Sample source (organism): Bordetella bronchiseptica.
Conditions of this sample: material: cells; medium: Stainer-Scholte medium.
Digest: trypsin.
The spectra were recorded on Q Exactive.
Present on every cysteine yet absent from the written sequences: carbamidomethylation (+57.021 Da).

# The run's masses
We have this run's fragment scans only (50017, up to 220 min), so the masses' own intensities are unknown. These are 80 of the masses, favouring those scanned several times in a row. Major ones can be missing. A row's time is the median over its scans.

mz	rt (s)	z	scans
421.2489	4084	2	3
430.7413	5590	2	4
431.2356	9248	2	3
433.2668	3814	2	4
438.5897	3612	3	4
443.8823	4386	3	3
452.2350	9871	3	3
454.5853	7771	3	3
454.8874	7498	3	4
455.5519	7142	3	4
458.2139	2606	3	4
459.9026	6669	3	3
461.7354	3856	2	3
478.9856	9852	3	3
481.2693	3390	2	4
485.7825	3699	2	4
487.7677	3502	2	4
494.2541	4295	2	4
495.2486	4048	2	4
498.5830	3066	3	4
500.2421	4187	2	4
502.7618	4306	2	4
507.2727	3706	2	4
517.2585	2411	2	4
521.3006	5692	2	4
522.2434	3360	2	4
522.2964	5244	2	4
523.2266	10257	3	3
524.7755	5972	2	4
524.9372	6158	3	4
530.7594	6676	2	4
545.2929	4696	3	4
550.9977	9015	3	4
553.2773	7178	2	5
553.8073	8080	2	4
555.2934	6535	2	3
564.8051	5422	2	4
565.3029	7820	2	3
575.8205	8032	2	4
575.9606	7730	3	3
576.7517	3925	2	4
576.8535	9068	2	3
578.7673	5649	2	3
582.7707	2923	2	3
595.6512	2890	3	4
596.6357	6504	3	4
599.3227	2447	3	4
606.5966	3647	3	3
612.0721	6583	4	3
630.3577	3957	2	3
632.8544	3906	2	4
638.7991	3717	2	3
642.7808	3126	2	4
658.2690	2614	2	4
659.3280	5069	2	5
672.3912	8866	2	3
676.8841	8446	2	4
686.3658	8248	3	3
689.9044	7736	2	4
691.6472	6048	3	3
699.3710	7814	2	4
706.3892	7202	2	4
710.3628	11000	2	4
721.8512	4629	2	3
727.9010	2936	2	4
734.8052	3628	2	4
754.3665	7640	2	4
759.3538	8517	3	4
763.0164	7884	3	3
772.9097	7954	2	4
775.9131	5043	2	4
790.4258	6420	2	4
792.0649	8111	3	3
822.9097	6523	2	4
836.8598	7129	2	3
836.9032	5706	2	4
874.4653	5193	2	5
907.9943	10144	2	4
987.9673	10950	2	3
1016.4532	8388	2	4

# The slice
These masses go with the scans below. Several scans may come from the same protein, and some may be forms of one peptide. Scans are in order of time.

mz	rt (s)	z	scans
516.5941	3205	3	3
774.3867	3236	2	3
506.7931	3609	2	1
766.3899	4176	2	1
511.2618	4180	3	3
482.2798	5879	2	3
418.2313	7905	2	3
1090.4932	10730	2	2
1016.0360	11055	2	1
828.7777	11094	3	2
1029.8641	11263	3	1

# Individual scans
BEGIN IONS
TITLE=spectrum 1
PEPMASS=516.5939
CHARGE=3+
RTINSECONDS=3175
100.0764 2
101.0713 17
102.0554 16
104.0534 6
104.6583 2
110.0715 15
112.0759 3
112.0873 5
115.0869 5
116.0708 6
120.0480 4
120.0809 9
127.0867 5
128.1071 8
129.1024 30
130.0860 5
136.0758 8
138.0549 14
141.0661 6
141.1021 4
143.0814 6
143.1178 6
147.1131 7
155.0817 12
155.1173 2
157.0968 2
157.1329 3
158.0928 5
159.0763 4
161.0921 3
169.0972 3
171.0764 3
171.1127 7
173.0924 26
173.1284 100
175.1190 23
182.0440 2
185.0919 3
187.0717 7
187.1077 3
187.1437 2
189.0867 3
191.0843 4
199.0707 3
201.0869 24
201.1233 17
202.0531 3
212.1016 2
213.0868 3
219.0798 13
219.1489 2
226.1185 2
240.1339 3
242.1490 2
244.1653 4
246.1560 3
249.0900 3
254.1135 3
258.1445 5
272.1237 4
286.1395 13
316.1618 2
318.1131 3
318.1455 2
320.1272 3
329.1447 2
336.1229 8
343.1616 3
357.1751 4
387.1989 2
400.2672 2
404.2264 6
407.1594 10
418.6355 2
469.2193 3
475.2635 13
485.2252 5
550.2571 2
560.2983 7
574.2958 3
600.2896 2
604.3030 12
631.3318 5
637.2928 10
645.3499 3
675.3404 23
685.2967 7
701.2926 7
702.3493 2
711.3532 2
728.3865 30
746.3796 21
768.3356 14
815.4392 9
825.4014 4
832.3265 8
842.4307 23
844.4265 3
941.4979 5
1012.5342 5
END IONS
Top candidate: TVSTM[+15.9949]AVNPACRPK [99%]
Assignments: 147.1131 -> y1 | 244.1653 -> y2 | 400.2672 -> y3 | 560.2983 -> y4 | 631.3318 -> y5 | 728.3865 -> y6 | 842.4307 -> y7 | 941.4979 -> y8 | 1012.5342 -> y9 | 201.1233 -> b2 | 129.1024 -> y1-H2O | 130.0860 -> y1-NH3 | 711.3532 -> y6-NH3 | 825.4014 -> y7-NH3 | 173.1284 -> a2 | 318.1131 -> STM[+15.9949]-H2O internal | 318.1455 -> M[+15.9949]AV internal | 320.1272 -> TM[+15.9949]A internal | 336.1229 -> STM[+15.9949] internal | 407.1594 -> STM[+15.9949]A internal | 485.2252 -> PACR internal | 104.0534 -> imm M | 112.0873 -> imm R-NH3

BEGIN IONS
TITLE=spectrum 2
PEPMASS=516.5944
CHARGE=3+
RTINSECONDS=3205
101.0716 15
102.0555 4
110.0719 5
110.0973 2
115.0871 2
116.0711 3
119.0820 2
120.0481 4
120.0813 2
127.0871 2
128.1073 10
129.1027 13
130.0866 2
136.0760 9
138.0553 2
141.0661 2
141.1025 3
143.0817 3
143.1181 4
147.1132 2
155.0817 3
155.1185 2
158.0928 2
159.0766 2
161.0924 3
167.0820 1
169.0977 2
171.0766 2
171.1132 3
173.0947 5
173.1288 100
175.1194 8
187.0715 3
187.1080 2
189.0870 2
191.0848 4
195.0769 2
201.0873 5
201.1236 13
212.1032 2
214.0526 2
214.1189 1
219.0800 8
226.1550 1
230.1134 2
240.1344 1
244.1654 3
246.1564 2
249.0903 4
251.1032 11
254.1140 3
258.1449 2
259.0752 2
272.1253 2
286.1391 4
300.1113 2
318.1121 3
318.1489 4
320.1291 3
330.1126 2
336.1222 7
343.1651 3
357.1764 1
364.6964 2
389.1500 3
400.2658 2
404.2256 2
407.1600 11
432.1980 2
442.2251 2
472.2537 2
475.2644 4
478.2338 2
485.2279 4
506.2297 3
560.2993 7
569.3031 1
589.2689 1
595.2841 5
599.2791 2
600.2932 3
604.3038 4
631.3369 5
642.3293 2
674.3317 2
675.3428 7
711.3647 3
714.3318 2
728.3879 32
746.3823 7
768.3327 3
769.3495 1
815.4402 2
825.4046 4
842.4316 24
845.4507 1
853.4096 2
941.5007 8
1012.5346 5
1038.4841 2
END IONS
Same precursor as scan 1. Shared peaks include scan 1's y2, y3, y4, y5, y6, y7, y8 and y9.
Top candidate: TVSTM[+15.9949]AVNPACRPK [99%]
Assignments: 147.1132 -> y1 | 244.1654 -> y2 | 400.2658 -> y3 | 560.2993 -> y4 | 631.3369 -> y5 | 728.3879 -> y6 | 364.6964 -> y6^2 | 842.4316 -> y7 | 941.5007 -> y8 | 1012.5346 -> y9 | 674.3317 -> y12^2 | 201.1236 -> b2 | 129.1027 -> y1-H2O | 130.0866 -> y1-NH3 | 226.1550 -> y2-H2O | 711.3647 -> y6-NH3 | 825.4046 -> y7-NH3 | 642.3293 -> y12-CH4SO^2 | 589.2689 -> b6-H2O | 173.1288 -> a2 | 141.1025 -> PA-CO internal | 143.1181 -> AV-CO internal | 161.0924 -> ST-CO internal | 169.0977 -> PA internal | 171.0766 -> ST-H2O internal | 171.1132 -> AV internal | 187.1080 -> VS internal | 189.0870 -> ST internal | 191.0848 -> M[+15.9949]A-CO internal | 212.1032 -> NP internal | 214.1189 -> VN internal | 219.0800 -> M[+15.9949]A internal | 249.0903 -> TM[+15.9949] internal | 318.1121 -> STM[+15.9949]-H2O internal | 318.1489 -> M[+15.9949]AV internal | 320.1291 -> TM[+15.9949]A internal | 336.1222 -> STM[+15.9949] internal | 407.1600 -> STM[+15.9949]A internal | 485.2279 -> PACR internal

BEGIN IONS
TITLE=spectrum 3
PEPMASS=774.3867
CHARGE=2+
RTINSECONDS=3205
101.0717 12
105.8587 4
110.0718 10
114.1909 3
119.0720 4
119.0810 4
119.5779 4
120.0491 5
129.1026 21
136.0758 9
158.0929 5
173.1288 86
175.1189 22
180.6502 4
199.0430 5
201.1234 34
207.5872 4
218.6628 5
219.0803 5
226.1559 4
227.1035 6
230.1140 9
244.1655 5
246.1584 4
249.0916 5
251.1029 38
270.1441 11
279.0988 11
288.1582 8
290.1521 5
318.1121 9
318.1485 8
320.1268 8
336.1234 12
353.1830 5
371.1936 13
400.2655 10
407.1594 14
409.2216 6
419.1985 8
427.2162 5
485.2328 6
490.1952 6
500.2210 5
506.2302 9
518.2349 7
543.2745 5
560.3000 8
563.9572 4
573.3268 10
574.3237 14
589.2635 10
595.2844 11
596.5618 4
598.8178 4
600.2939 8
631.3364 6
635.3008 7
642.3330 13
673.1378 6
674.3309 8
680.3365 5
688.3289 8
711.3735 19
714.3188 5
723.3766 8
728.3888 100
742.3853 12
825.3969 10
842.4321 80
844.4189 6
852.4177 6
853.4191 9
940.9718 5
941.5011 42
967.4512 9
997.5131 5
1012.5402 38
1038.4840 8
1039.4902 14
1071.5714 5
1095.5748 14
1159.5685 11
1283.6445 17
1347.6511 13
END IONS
Same neutral mass as scan 1, at another charge. Recurring here: that scan's y2, y3, y4, y5, y6, y7, y8 and y9.
Top candidate: TVSTM[+15.9949]AVNPACRPK [99%]
Assignments: 244.1655 -> y2 | 400.2655 -> y3 | 560.3000 -> y4 | 631.3364 -> y5 | 728.3888 -> y6 | 842.4321 -> y7 | 941.5011 -> y8 | 1012.5402 -> y9 | 1159.5685 -> y10 | 1347.6511 -> y12 | 674.3309 -> y12^2 | 201.1234 -> b2 | 288.1582 -> b3 | 129.1026 -> y1-H2O | 226.1559 -> y2-H2O | 543.2745 -> y4-NH3 | 825.3969 -> y7-NH3 | 1095.5748 -> y10-CH4SO | 642.3330 -> y12-CH4SO^2 | 270.1441 -> b3-H2O | 371.1936 -> b4-H2O | 518.2349 -> b5-H2O | 589.2635 -> b6-H2O | 688.3289 -> b7-H2O | 173.1288 -> a2 | 742.3853 -> p-CH4SO^2 | 219.0803 -> M[+15.9949]A internal | 249.0916 -> TM[+15.9949] internal | 318.1121 -> STM[+15.9949]-H2O internal | 318.1485 -> M[+15.9949]AV internal | 320.1268 -> TM[+15.9949]A internal | 336.1234 -> STM[+15.9949] internal | 407.1594 -> STM[+15.9949]A internal | 419.1985 -> TM[+15.9949]AV internal | 485.2328 -> PACR internal

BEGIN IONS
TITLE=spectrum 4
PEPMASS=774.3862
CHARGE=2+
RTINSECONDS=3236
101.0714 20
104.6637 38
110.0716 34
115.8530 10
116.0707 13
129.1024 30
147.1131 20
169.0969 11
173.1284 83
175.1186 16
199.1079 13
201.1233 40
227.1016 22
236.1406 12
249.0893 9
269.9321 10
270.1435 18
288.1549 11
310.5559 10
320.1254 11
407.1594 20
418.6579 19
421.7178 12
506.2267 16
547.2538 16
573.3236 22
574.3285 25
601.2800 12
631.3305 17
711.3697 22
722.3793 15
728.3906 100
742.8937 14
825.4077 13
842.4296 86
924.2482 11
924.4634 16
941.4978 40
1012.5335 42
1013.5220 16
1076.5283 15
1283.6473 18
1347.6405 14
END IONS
The same precursor as scan 3. Recurring here: that scan's b2, b3, y5, y6, y7, y8, y9 and y12.
Top candidate: TVSTM[+15.9949]AVNPACRPK [99%]
Assignments: 147.1131 -> y1 | 631.3305 -> y5 | 728.3906 -> y6 | 842.4296 -> y7 | 421.7178 -> y7^2 | 941.4978 -> y8 | 1012.5335 -> y9 | 1347.6405 -> y12 | 201.1233 -> b2 | 288.1549 -> b3 | 129.1024 -> y1-H2O | 825.4077 -> y7-NH3 | 924.4634 -> y8-NH3 | 1283.6473 -> y12-CH4SO | 270.1435 -> b3-H2O | 173.1284 -> a2 | 169.0969 -> PA internal | 249.0893 -> TM[+15.9949] internal | 320.1254 -> TM[+15.9949]A internal | 407.1594 -> STM[+15.9949]A internal

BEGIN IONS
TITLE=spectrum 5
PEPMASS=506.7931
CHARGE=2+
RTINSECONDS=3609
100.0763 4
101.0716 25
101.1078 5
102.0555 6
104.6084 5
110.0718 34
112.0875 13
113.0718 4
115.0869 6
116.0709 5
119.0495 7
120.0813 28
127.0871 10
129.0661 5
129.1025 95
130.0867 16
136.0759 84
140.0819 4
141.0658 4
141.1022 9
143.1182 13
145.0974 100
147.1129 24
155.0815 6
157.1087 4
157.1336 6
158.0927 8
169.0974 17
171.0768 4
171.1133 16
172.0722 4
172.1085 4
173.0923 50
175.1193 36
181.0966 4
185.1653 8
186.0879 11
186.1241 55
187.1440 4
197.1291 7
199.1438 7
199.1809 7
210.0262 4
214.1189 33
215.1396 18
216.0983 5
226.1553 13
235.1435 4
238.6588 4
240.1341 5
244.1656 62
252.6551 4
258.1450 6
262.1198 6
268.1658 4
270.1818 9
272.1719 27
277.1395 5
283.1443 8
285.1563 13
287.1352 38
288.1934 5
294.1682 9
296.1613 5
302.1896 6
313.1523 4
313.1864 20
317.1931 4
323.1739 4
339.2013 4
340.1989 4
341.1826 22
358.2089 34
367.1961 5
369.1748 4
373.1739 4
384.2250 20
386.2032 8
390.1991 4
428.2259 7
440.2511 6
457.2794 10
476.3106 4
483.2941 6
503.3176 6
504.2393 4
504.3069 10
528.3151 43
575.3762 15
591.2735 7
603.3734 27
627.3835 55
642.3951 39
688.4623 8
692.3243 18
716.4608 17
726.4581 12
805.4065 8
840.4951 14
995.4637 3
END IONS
Top candidate: TANVVAVNPK [99%]
Assignments: 147.1129 -> y1 | 244.1656 -> y2 | 358.2089 -> y3 | 457.2794 -> y4 | 528.3151 -> y5 | 627.3835 -> y6 | 726.4581 -> y7 | 840.4951 -> y8 | 173.0923 -> b2 | 287.1352 -> b3 | 386.2032 -> b4 | 129.1025 -> y1-H2O | 130.0867 -> y1-NH3 | 226.1553 -> y2-H2O | 340.1989 -> y3-H2O | 341.1826 -> y3-NH3 | 440.2511 -> y4-NH3 | 155.0815 -> b2-H2O | 369.1748 -> b4-NH3 | 145.0974 -> a2 | 270.1818 -> VVA internal | 285.1563 -> ANV internal | 313.1864 -> NVV internal | 384.2250 -> ANVV internal | 101.1078 -> imm K

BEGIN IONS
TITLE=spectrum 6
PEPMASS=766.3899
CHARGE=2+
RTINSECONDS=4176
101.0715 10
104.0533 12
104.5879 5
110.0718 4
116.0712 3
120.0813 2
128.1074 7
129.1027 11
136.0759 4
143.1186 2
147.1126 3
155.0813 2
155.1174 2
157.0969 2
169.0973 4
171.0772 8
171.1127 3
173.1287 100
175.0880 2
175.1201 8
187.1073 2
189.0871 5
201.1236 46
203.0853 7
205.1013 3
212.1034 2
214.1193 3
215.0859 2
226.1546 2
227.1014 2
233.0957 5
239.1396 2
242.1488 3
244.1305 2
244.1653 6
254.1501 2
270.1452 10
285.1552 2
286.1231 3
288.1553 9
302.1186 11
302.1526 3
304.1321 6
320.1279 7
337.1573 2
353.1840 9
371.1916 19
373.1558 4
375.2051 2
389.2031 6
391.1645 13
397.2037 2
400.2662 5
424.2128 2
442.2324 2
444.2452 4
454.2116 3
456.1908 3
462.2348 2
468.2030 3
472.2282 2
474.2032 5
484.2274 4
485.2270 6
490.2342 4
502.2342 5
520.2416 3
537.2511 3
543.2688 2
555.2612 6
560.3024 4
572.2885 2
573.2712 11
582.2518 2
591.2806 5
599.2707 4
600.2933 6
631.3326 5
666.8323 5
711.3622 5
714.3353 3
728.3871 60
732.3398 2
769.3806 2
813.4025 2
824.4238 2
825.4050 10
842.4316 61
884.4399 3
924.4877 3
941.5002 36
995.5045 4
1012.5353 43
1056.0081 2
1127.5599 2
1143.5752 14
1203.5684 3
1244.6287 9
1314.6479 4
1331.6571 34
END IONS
Compared with scan 4, this peptide measures about 15.99 Da lighter. Shared peaks include scan 4's b2, b3, y1, y5, y6, y7, y8 and y9. Moved by the same mass: that scan's y12 to 1331.6571.
Top candidate: TVSTMAVNPACRPK [99%]
Assignments: 147.1126 -> y1 | 244.1653 -> y2 | 400.2662 -> y3 | 560.3024 -> y4 | 631.3326 -> y5 | 728.3871 -> y6 | 842.4316 -> y7 | 941.5002 -> y8 | 1012.5353 -> y9 | 1143.5752 -> y10 | 572.2885 -> y10^2 | 1244.6287 -> y11 | 1331.6571 -> y12 | 201.1236 -> b2 | 288.1553 -> b3 | 389.2031 -> b4 | 520.2416 -> b5 | 591.2806 -> b6 | 129.1027 -> y1-H2O | 226.1546 -> y2-H2O | 543.2688 -> y4-NH3 | 711.3622 -> y6-NH3 | 825.4050 -> y7-NH3 | 995.5045 -> y9-NH3 | 270.1452 -> b3-H2O | 371.1916 -> b4-H2O | 502.2342 -> b5-H2O | 573.2712 -> b6-H2O | 173.1287 -> a2 | 143.1186 -> AV-CO internal | 169.0973 -> PA internal | 171.0772 -> ST-H2O internal | 171.1127 -> AV internal | 175.0880 -> MA-CO internal | 187.1073 -> VS internal | 189.0871 -> ST internal | 203.0853 -> MA internal | 205.1013 -> TM-CO internal | 212.1034 -> NP internal | 214.1193 -> VN internal | 215.0859 -> TM-H2O internal | 233.0957 -> TM internal | 285.1552 -> AVN internal | 286.1231 -> TMA-H2O internal | 302.1186 -> STM-H2O internal | 302.1526 -> MAV internal | 304.1321 -> TMA internal | 320.1279 -> STM internal | 391.1645 -> STMA internal | 485.2270 -> PACR internal | 104.0533 -> imm M

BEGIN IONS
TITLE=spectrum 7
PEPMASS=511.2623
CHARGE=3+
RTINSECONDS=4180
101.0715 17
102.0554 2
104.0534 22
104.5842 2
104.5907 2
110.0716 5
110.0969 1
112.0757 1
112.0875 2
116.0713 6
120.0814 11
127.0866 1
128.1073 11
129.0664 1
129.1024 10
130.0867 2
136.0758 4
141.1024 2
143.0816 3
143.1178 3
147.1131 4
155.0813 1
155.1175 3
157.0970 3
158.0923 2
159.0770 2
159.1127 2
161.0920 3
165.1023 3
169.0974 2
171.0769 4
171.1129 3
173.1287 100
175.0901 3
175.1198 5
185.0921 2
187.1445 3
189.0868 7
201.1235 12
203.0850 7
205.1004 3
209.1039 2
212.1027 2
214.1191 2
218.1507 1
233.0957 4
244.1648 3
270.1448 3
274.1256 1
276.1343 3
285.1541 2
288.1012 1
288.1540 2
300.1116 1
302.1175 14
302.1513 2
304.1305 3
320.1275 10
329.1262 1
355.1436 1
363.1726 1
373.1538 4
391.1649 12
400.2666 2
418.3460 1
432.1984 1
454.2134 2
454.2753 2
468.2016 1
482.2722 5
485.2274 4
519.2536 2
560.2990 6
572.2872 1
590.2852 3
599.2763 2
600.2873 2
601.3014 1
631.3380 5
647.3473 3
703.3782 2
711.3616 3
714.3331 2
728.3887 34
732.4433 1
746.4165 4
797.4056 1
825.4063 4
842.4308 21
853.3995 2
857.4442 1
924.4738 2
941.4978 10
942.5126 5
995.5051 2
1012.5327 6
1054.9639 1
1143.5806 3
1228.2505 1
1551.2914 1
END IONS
The same neutral mass as scan 6, at another charge and at about the same time. Shared peaks include scan 6's y4, y5, y6, y7, y8, y9, y10 and y10^2.
Top candidate: TVSTMAVNPACRPK [99%]
Assignments: 147.1131 -> y1 | 244.1648 -> y2 | 400.2666 -> y3 | 560.2990 -> y4 | 631.3380 -> y5 | 728.3887 -> y6 | 842.4308 -> y7 | 941.4978 -> y8 | 1012.5327 -> y9 | 1143.5806 -> y10 | 572.2872 -> y10^2 | 201.1235 -> b2 | 288.1540 -> b3 | 129.1024 -> y1-H2O | 130.0867 -> y1-NH3 | 711.3616 -> y6-NH3 | 825.4063 -> y7-NH3 | 924.4738 -> y8-NH3 | 995.5051 -> y9-NH3 | 270.1448 -> b3-H2O | 173.1287 -> a2 | 141.1024 -> PA-CO internal | 143.1178 -> AV-CO internal | 161.0920 -> ST-CO internal | 169.0974 -> PA internal | 171.0769 -> ST-H2O internal | 171.1129 -> AV internal | 175.0901 -> MA-CO internal | 189.0868 -> ST internal | 203.0850 -> MA internal | 205.1004 -> TM-CO internal | 212.1027 -> NP internal | 214.1191 -> VN internal | 233.0957 -> TM internal | 285.1541 -> AVN internal | 302.1175 -> STM-H2O internal | 302.1513 -> MAV internal | 304.1305 -> TMA internal | 320.1275 -> STM internal | 329.1262 -> PAC internal | 391.1649 -> STMA internal | 485.2274 -> PACR internal | 104.0534 -> imm M | 112.0875 -> imm R-NH3

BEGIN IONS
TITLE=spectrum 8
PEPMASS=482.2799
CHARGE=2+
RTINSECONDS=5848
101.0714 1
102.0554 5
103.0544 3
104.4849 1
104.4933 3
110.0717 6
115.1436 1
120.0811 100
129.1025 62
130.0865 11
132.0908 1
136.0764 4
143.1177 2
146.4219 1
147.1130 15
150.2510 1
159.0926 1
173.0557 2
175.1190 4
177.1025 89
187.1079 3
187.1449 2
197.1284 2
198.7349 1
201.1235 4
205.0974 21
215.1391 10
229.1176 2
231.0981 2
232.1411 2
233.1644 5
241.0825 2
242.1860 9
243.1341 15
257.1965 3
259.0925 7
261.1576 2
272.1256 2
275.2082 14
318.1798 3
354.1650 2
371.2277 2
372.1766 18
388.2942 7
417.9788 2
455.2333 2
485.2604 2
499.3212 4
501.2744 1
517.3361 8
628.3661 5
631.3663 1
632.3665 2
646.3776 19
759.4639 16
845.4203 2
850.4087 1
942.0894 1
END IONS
Top candidate: GFLEELKK [99%]
Assignments: 147.1130 -> y1 | 275.2082 -> y2 | 388.2942 -> y3 | 517.3361 -> y4 | 646.3776 -> y5 | 759.4639 -> y6 | 205.0974 -> b2 | 318.1798 -> b3 | 129.1025 -> y1-H2O | 130.0865 -> y1-NH3 | 257.1965 -> y2-H2O | 499.3212 -> y4-H2O | 628.3661 -> y5-H2O | 371.2277 -> y6-H2O^2 | 177.1025 -> a2 | 215.1391 -> LE-CO internal | 231.0981 -> EE-CO internal | 233.1644 -> FL-CO internal | 241.0825 -> EE-H2O internal | 242.1860 -> LK internal | 243.1341 -> LE internal | 259.0925 -> EE internal | 261.1576 -> FL internal | 354.1650 -> LEE-H2O internal | 372.1766 -> LEE internal | 485.2604 -> LEEL internal | 102.0554 -> imm E | 120.0811 -> imm F

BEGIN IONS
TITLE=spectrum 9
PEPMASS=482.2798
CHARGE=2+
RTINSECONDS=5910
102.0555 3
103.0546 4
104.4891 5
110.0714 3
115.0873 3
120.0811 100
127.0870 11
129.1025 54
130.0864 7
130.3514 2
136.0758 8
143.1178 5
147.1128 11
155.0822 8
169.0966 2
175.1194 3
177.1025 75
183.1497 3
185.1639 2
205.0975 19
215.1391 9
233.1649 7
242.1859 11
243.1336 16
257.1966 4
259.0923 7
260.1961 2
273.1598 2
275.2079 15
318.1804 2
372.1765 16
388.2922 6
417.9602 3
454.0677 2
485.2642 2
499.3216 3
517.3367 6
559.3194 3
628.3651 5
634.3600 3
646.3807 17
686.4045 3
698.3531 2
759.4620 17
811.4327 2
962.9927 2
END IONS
Same precursor as scan 8. Shared peaks include that scan's b2, b3, y1, y2, y3, y4, y5 and y6.
Top candidate: GFLEELKK [99%]
Assignments: 147.1128 -> y1 | 275.2079 -> y2 | 388.2922 -> y3 | 517.3367 -> y4 | 646.3807 -> y5 | 759.4620 -> y6 | 205.0975 -> b2 | 318.1804 -> b3 | 129.1025 -> y1-H2O | 130.0864 -> y1-NH3 | 257.1966 -> y2-H2O | 499.3216 -> y4-H2O | 628.3651 -> y5-H2O | 177.1025 -> a2 | 215.1391 -> LE-CO internal | 242.1859 -> LK internal | 243.1336 -> LE internal | 259.0923 -> EE internal | 372.1765 -> LEE internal | 485.2642 -> LEEL internal | 102.0555 -> imm E | 120.0811 -> imm F

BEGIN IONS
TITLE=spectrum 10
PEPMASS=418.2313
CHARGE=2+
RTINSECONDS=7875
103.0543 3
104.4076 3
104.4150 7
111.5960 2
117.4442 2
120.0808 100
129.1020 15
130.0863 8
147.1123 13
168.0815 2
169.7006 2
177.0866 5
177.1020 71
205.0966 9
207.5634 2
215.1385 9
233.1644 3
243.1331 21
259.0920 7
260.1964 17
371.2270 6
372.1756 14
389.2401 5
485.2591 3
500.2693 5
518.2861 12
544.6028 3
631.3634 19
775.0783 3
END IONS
Relative to scan 9, the neutral mass is about 128.10 Da lighter. Recurring here: that scan's b2 and y1. Moved by the same mass: scan 9's y3 to 260.1964 (y2 here), y4 to 389.2401 (y3 here), y5 to 518.2861 (y4 here), y6 to 631.3634 (y5 here).
Top candidate: GFLEELK [99%]
Assignments: 147.1123 -> y1 | 260.1964 -> y2 | 389.2401 -> y3 | 518.2861 -> y4 | 631.3634 -> y5 | 205.0966 -> b2 | 129.1020 -> y1-H2O | 130.0863 -> y1-NH3 | 371.2270 -> y3-H2O | 500.2693 -> y4-H2O | 177.1020 -> a2 | 215.1385 -> LE-CO internal | 243.1331 -> LE internal | 259.0920 -> EE internal | 372.1756 -> LEE internal | 485.2591 -> LEEL internal | 120.0808 -> imm F

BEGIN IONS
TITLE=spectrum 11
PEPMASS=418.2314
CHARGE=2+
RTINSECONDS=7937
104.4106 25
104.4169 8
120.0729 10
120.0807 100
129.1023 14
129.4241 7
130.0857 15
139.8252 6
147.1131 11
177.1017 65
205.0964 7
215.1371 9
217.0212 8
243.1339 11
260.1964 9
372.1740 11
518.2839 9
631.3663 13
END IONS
Same precursor as scan 10. The peaks in common include scan 10's b2, y1, y2, y4 and y5.
Top candidate: GFLEELK [99%]
Assignments: 147.1131 -> y1 | 260.1964 -> y2 | 518.2839 -> y4 | 631.3663 -> y5 | 205.0964 -> b2 | 129.1023 -> y1-H2O | 130.0857 -> y1-NH3 | 177.1017 -> a2 | 215.1371 -> LE-CO internal | 243.1339 -> LE internal | 372.1740 -> LEE internal | 120.0807 -> imm F

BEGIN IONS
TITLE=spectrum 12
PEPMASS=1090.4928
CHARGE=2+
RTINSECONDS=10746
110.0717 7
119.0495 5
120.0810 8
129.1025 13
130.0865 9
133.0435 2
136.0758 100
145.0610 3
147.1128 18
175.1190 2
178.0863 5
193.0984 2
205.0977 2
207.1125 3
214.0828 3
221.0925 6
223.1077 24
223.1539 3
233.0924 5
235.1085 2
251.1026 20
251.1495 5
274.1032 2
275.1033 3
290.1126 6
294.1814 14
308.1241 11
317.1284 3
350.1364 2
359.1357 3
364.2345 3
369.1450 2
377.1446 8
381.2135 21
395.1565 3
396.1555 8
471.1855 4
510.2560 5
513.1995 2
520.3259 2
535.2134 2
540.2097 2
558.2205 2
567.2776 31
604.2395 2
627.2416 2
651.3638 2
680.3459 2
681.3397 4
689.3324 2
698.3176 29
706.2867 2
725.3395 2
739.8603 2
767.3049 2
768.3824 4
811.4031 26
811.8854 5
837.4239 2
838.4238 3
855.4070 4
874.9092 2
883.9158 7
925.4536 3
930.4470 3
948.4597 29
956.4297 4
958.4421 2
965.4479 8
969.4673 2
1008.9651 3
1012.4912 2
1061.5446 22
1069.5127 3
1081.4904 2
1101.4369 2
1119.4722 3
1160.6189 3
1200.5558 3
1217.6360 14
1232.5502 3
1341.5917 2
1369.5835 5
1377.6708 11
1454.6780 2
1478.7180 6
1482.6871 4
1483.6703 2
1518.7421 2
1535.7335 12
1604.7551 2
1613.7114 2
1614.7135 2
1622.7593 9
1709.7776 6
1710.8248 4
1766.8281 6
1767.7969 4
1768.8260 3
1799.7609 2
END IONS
Top candidate: YSYGSSGTCGVLHLMGESFK [99%]
Assignments: 147.1128 -> y1 | 294.1814 -> y2 | 381.2135 -> y3 | 510.2560 -> y4 | 567.2776 -> y5 | 698.3176 -> y6 | 811.4031 -> y7 | 948.4597 -> y8 | 1061.5446 -> y9 | 1160.6189 -> y10 | 1217.6360 -> y11 | 1377.6708 -> y12 | 689.3324 -> y12^2 | 1478.7180 -> y13 | 739.8603 -> y13^2 | 1535.7335 -> y14 | 1622.7593 -> y15 | 811.8854 -> y15^2 | 855.4070 -> y16^2 | 1766.8281 -> y17 | 883.9158 -> y17^2 | 965.4479 -> y18^2 | 1008.9651 -> y19^2 | 251.1026 -> b2 | 471.1855 -> b4 | 558.2205 -> b5 | 1369.5835 -> b13 | 1613.7114 -> b15 | 1799.7609 -> b17 | 129.1025 -> y1-H2O | 130.0865 -> y1-NH3 | 930.4470 -> y8-H2O | 1604.7551 -> y15-H2O | 874.9092 -> y17-H2O^2 | 956.4297 -> y18-H2O^2 | 233.0924 -> b2-H2O | 396.1555 -> b3-H2O | 540.2097 -> b5-H2O | 627.2416 -> b6-H2O | 1101.4369 -> b11-H2O | 223.1077 -> a2 | 1341.5917 -> a13 | 1081.4904 -> p-H2O^2 | 145.0610 -> GS internal | 193.0984 -> YG-CO internal | 207.1125 -> SF-CO internal | 221.0925 -> YG internal | 223.1539 -> LH-CO internal | 235.1085 -> SF internal | 251.1495 -> LH internal | 274.1032 -> GES internal | 290.1126 -> SYG-H2O internal | 308.1241 -> SYG internal | 317.1284 -> CGV internal | 364.2345 -> LHL internal | 395.1565 -> SYGS internal | 110.0717 -> imm H | 120.0810 -> imm F | 133.0435 -> imm C(cam) | 136.0758 -> imm Y | 1614.7135 -> b15+i

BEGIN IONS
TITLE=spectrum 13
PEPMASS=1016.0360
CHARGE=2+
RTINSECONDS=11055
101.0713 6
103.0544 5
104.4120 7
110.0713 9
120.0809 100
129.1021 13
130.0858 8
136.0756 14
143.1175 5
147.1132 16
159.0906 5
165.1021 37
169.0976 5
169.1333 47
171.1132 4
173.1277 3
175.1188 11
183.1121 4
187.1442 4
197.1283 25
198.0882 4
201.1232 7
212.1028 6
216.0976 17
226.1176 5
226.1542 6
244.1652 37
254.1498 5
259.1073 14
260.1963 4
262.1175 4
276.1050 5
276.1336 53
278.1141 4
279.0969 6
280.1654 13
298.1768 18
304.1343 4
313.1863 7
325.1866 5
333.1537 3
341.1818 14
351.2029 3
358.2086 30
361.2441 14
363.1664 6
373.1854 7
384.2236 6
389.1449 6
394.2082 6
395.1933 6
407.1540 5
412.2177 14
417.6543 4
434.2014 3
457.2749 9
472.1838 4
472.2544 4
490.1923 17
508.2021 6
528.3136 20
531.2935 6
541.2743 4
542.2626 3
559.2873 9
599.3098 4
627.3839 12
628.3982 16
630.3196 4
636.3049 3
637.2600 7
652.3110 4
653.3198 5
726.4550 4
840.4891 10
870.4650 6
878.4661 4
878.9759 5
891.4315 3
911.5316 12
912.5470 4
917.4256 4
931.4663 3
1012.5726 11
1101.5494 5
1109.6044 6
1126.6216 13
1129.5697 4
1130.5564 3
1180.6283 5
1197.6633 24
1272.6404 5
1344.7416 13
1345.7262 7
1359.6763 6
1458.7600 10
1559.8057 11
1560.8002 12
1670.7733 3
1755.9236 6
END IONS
Compared with scan 5, this peptide measures about 1018.49 Da heavier. The peaks in common include that scan's y1, y2, y3, y4, y5, y6, y7 and y8.
Top candidate: FQPVTNFANTANVVAVNPK [99%]
Assignments: 147.1132 -> y1 | 244.1652 -> y2 | 358.2086 -> y3 | 457.2749 -> y4 | 528.3136 -> y5 | 627.3839 -> y6 | 726.4550 -> y7 | 840.4891 -> y8 | 911.5316 -> y9 | 1012.5726 -> y10 | 1126.6216 -> y11 | 1197.6633 -> y12 | 1344.7416 -> y13 | 1458.7600 -> y14 | 1559.8057 -> y15 | 1755.9236 -> y17 | 878.4661 -> y17^2 | 276.1336 -> b2 | 373.1854 -> b3 | 472.2544 -> b4 | 129.1021 -> y1-H2O | 130.0858 -> y1-NH3 | 226.1542 -> y2-H2O | 341.1818 -> y3-NH3 | 1109.6044 -> y11-NH3 | 1180.6283 -> y12-NH3 | 259.1073 -> b2-NH3 | 143.1175 -> VA-CO internal | 169.1333 -> PV-CO internal | 171.1132 -> VA internal | 173.1277 -> VT-CO internal | 183.1121 -> VT-H2O internal | 197.1283 -> PV internal | 198.0882 -> TN-H2O internal | 201.1232 -> VT internal | 212.1028 -> NP internal | 216.0976 -> TN internal | 226.1176 -> QP internal | 262.1175 -> NF internal | 280.1654 -> PVT-H2O internal | 298.1768 -> PVT internal | 313.1863 -> NVV internal | 325.1866 -> QPV internal | 333.1537 -> NFA internal | 363.1664 -> TNF internal | 384.2236 -> ANVV internal | 412.2177 -> PVTN internal | 434.2014 -> TNFA internal | 559.2873 -> PVTNF internal | 630.3196 -> PVTNFA internal | 101.0713 -> imm Q | 120.0809 -> imm F | 1560.8002 -> y15+i

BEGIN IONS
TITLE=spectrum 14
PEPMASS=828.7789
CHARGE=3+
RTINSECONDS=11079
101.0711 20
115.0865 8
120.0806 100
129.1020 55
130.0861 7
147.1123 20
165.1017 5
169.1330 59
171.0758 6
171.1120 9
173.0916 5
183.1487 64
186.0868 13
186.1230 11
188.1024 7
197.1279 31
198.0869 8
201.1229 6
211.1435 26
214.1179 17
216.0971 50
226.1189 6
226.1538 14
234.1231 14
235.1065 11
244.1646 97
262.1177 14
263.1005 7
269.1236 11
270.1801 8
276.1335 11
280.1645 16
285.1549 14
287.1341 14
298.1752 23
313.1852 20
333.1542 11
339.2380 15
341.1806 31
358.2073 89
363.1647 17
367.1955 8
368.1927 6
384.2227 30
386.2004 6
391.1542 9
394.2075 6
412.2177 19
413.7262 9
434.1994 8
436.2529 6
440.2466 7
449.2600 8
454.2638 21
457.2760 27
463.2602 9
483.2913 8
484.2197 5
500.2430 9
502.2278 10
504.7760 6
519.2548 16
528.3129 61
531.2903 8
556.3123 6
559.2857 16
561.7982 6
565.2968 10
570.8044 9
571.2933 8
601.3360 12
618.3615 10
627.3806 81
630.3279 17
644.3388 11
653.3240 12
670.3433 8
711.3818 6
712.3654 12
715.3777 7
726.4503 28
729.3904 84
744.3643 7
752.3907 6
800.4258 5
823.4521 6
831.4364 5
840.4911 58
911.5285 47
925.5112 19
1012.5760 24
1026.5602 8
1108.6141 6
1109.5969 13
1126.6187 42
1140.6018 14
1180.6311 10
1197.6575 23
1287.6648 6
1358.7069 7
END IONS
Against scan 13, the neutral mass is about 453.26 Da heavier. Shared peaks include that scan's y5, y6, y7, y8, y9, y10, y11 and y12. Moved by the same mass: that scan's b2 to 729.3904 (b6 here), b4 to 925.5112 (b8 here).
Top candidate: PIKDFQPVTNFANTANVVAVNPK [99%]
Assignments: 147.1123 -> y1 | 244.1646 -> y2 | 358.2073 -> y3 | 457.2760 -> y4 | 528.3129 -> y5 | 627.3806 -> y6 | 726.4503 -> y7 | 840.4911 -> y8 | 911.5285 -> y9 | 1012.5760 -> y10 | 1126.6187 -> y11 | 1197.6575 -> y12 | 211.1435 -> b2 | 339.2380 -> b3 | 454.2638 -> b4 | 601.3360 -> b5 | 729.3904 -> b6 | 413.7262 -> b7^2 | 925.5112 -> b8 | 463.2602 -> b8^2 | 1026.5602 -> b9 | 1140.6018 -> b10 | 570.8044 -> b10^2 | 1287.6648 -> b11 | 644.3388 -> b11^2 | 1358.7069 -> b12 | 129.1020 -> y1-H2O | 130.0861 -> y1-NH3 | 226.1538 -> y2-H2O | 341.1806 -> y3-NH3 | 440.2466 -> y4-NH3 | 1108.6141 -> y11-H2O | 1109.5969 -> y11-NH3 | 1180.6311 -> y12-NH3 | 436.2529 -> b4-H2O | 711.3818 -> b6-H2O | 712.3654 -> b6-NH3 | 504.7760 -> b9-H2O^2 | 561.7982 -> b10-H2O^2 | 183.1487 -> a2 | 169.1330 -> PV-CO internal | 171.1120 -> VA internal | 173.0916 -> TA internal | 186.0868 -> AN internal | 186.1230 -> NV-CO internal | 188.1024 -> TN-CO internal | 197.1279 -> PV internal | 198.0869 -> TN-H2O internal | 201.1229 -> VT internal | 214.1179 -> NV internal | 216.0971 -> TN internal | 226.1189 -> QP internal | 234.1231 -> NF-CO internal | 235.1065 -> DF-CO internal | 262.1177 -> NF internal | 263.1005 -> DF internal | 269.1236 -> ANT-H2O internal | 270.1801 -> VVA internal | 276.1335 -> FQ internal | 280.1645 -> PVT-H2O internal | 285.1549 -> ANV internal | 287.1341 -> ANT internal | 298.1752 -> PVT internal | 313.1852 -> NVV internal | 333.1542 -> NFA internal | 363.1647 -> TNF internal | 384.2227 -> ANVV internal | 386.2004 -> TANV internal | 412.2177 -> PVTN internal | 434.1994 -> TNFA internal | 519.2548 -> KDFQ internal | 559.2857 -> PVTNF internal | 101.0711 -> imm Q | 120.0806 -> imm F

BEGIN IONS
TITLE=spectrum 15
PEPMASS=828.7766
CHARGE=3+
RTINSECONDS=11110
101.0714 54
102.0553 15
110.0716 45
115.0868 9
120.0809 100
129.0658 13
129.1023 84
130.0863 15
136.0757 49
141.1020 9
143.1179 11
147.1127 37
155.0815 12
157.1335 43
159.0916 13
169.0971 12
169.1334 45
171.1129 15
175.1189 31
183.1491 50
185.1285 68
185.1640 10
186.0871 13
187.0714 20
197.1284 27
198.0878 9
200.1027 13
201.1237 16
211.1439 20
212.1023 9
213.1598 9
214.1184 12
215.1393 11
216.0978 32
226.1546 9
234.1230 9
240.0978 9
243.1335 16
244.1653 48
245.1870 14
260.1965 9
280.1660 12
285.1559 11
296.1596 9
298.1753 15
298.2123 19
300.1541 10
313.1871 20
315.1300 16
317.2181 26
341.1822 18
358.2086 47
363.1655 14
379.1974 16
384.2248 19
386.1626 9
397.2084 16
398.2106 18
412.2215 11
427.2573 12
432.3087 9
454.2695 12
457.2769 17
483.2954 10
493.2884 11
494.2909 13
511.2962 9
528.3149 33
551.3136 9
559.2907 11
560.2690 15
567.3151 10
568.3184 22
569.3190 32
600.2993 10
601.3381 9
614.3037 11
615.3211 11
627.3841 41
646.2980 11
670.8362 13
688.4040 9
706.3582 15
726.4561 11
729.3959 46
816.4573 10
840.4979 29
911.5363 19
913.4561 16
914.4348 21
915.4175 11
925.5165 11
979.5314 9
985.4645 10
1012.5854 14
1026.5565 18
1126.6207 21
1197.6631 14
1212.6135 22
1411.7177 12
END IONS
Same precursor as scan 14. The peaks in common include that scan's y5, y6, y7, y8, y9, y10, y11 and y12.
Top candidate: PIKDFQPVTNFANTANVVAVNPK [99%]
Assignments: 147.1127 -> y1 | 244.1653 -> y2 | 358.2086 -> y3 | 457.2769 -> y4 | 528.3149 -> y5 | 627.3841 -> y6 | 726.4561 -> y7 | 840.4979 -> y8 | 911.5363 -> y9 | 1012.5854 -> y10 | 1126.6207 -> y11 | 1197.6631 -> y12 | 211.1439 -> b2 | 454.2695 -> b4 | 601.3381 -> b5 | 729.3959 -> b6 | 925.5165 -> b8 | 1026.5565 -> b9 | 129.1023 -> y1-H2O | 130.0863 -> y1-NH3 | 226.1546 -> y2-H2O | 341.1822 -> y3-NH3 | 511.2962 -> y5-NH3 | 183.1491 -> a2 | 280.1660 -> PVT-H2O internal | 285.1559 -> ANV internal | 298.1753 -> PVT internal | 313.1871 -> NVV internal | 363.1655 -> TNF internal | 384.2248 -> ANVV internal | 412.2215 -> PVTN internal | 559.2907 -> PVTNF internal | 101.0714 -> imm Q | 120.0809 -> imm F

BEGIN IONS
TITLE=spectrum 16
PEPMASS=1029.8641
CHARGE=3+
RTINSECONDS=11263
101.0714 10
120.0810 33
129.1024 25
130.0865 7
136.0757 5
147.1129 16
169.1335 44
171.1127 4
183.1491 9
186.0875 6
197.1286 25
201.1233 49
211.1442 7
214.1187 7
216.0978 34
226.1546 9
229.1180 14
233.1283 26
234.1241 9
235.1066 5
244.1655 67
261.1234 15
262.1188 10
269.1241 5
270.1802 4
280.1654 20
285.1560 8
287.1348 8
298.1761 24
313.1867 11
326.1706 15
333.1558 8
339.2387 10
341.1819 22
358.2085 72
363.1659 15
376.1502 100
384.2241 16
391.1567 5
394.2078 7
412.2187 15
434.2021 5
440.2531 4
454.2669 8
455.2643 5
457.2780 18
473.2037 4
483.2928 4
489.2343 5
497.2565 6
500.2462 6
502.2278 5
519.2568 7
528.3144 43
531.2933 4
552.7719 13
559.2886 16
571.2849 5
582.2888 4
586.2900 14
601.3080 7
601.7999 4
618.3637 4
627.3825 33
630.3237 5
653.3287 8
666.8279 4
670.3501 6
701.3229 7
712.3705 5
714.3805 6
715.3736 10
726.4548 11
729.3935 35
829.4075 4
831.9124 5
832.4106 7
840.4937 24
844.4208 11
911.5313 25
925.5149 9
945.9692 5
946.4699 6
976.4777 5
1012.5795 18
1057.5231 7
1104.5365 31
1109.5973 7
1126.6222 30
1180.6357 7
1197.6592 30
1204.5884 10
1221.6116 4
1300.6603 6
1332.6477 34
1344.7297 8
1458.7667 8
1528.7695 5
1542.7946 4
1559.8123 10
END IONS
Relative to scan 14, the neutral mass is about 603.26 Da heavier. The peaks in common include that scan's y5, y6, y7, y8, y9, y10, y11 and y12. Moved by the same mass, divided by the ion's charge: scan 14's b4 to 1057.5231 (b9 here), b5 to 1204.5884 (b10 here), b6 to 1332.6477 (b11 here), b8 to 1528.7695 (b13 here), b11^2 to 945.9692 (b16^2 here).
Top candidate: DLPYDPIKDFQPVTNFANTANVVAVNPK [99%]
Assignments: 147.1129 -> y1 | 244.1655 -> y2 | 358.2085 -> y3 | 457.2780 -> y4 | 528.3144 -> y5 | 627.3825 -> y6 | 726.4548 -> y7 | 840.4937 -> y8 | 911.5313 -> y9 | 1012.5795 -> y10 | 1126.6222 -> y11 | 1197.6592 -> y12 | 1344.7297 -> y13 | 1458.7667 -> y14 | 1559.8123 -> y15 | 229.1180 -> b2 | 326.1706 -> b3 | 489.2343 -> b4 | 1057.5231 -> b9 | 1204.5884 -> b10 | 1332.6477 -> b11 | 666.8279 -> b11^2 | 1528.7695 -> b13 | 945.9692 -> b16^2 | 129.1024 -> y1-H2O | 130.0865 -> y1-NH3 | 226.1546 -> y2-H2O | 341.1819 -> y3-NH3 | 440.2531 -> y4-NH3 | 1109.5973 -> y11-NH3 | 1180.6357 -> y12-NH3 | 1542.7946 -> y15-NH3 | 201.1233 -> a2 | 298.1761 -> a3 | 169.1335 -> PV-CO internal | 171.1127 -> VA internal | 183.1491 -> LP-CO internal | 186.0875 -> AN internal | 197.1286 -> PV internal | 211.1442 -> LP internal | 214.1187 -> NV internal | 216.0978 -> TN internal | 233.1283 -> PY-CO internal | 234.1241 -> NF-CO internal | 261.1234 -> PY internal | 262.1188 -> NF internal | 269.1241 -> ANT-H2O internal | 270.1802 -> VVA internal | 285.1560 -> ANV internal | 287.1348 -> ANT internal | 313.1867 -> NVV internal | 333.1558 -> NFA internal | 339.2387 -> PIK internal | 363.1659 -> TNF internal | 376.1502 -> PYD internal | 384.2241 -> ANVV internal | 412.2187 -> PVTN internal | 434.2021 -> TNFA internal | 454.2669 -> DPIK internal | 473.2037 -> PYDP internal | 519.2568 -> KDFQ internal | 559.2886 -> PVTNF internal | 586.2900 -> PYDPI internal | 630.3237 -> PVTNFA internal | 714.3805 -> PYDPIK internal | 729.3935 -> PIKDFQ internal | 101.0714 -> imm Q | 120.0810 -> imm F | 136.0757 -> imm Y | 946.4699 -> b16^2+i

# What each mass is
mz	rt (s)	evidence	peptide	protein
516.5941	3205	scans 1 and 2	TVSTM[+15.9949]AVNPACRPK	Tripartite tricarboxylate transporter family receptor (A0ABR4RAC9)
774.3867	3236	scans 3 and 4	TVSTM[+15.9949]AVNPACRPK	Tripartite tricarboxylate transporter family receptor (A0ABR4RAC9)
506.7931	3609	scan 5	TANVVAVNPK	Tripartite tricarboxylate transporter family receptor (A0ABR4RAC9)
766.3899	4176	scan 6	TVSTMAVNPACRPK	Tripartite tricarboxylate transporter family receptor (A0ABR4RAC9)
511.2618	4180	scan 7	TVSTMAVNPACRPK	Tripartite tricarboxylate transporter family receptor (A0ABR4RAC9)
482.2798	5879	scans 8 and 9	GFLEELKK	Tripartite tricarboxylate transporter family receptor (A0ABR4RAC9)
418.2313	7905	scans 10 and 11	GFLEELK	Tripartite tricarboxylate transporter family receptor (A0ABR4RAC9)
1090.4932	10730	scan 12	YSYGSSGTCGVLHLMGESFK	Tripartite tricarboxylate transporter family receptor (A0ABR4RAC9)
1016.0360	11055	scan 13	FQPVTNFANTANVVAVNPK	Tripartite tricarboxylate transporter family receptor (A0ABR4RAC9)
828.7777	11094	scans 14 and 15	PIKDFQPVTNFANTANVVAVNPK	Tripartite tricarboxylate transporter family receptor (A0ABR4RAC9)
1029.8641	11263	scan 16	DLPYDPIKDFQPVTNFANTANVVAVNPK	Tripartite tricarboxylate transporter family receptor (A0ABR4RAC9)

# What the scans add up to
- Scans 1, 2, 3, 4, 5, 6, 7, 8, 9, 10, 11, 12, 13, 14, 15 and 16: 8 peptides of Tripartite tricarboxylate transporter family receptor (L490_3873, A0ABR4RAC9). These scans cover residues 96-137, 145-152 and 157-176 of its 327 residues.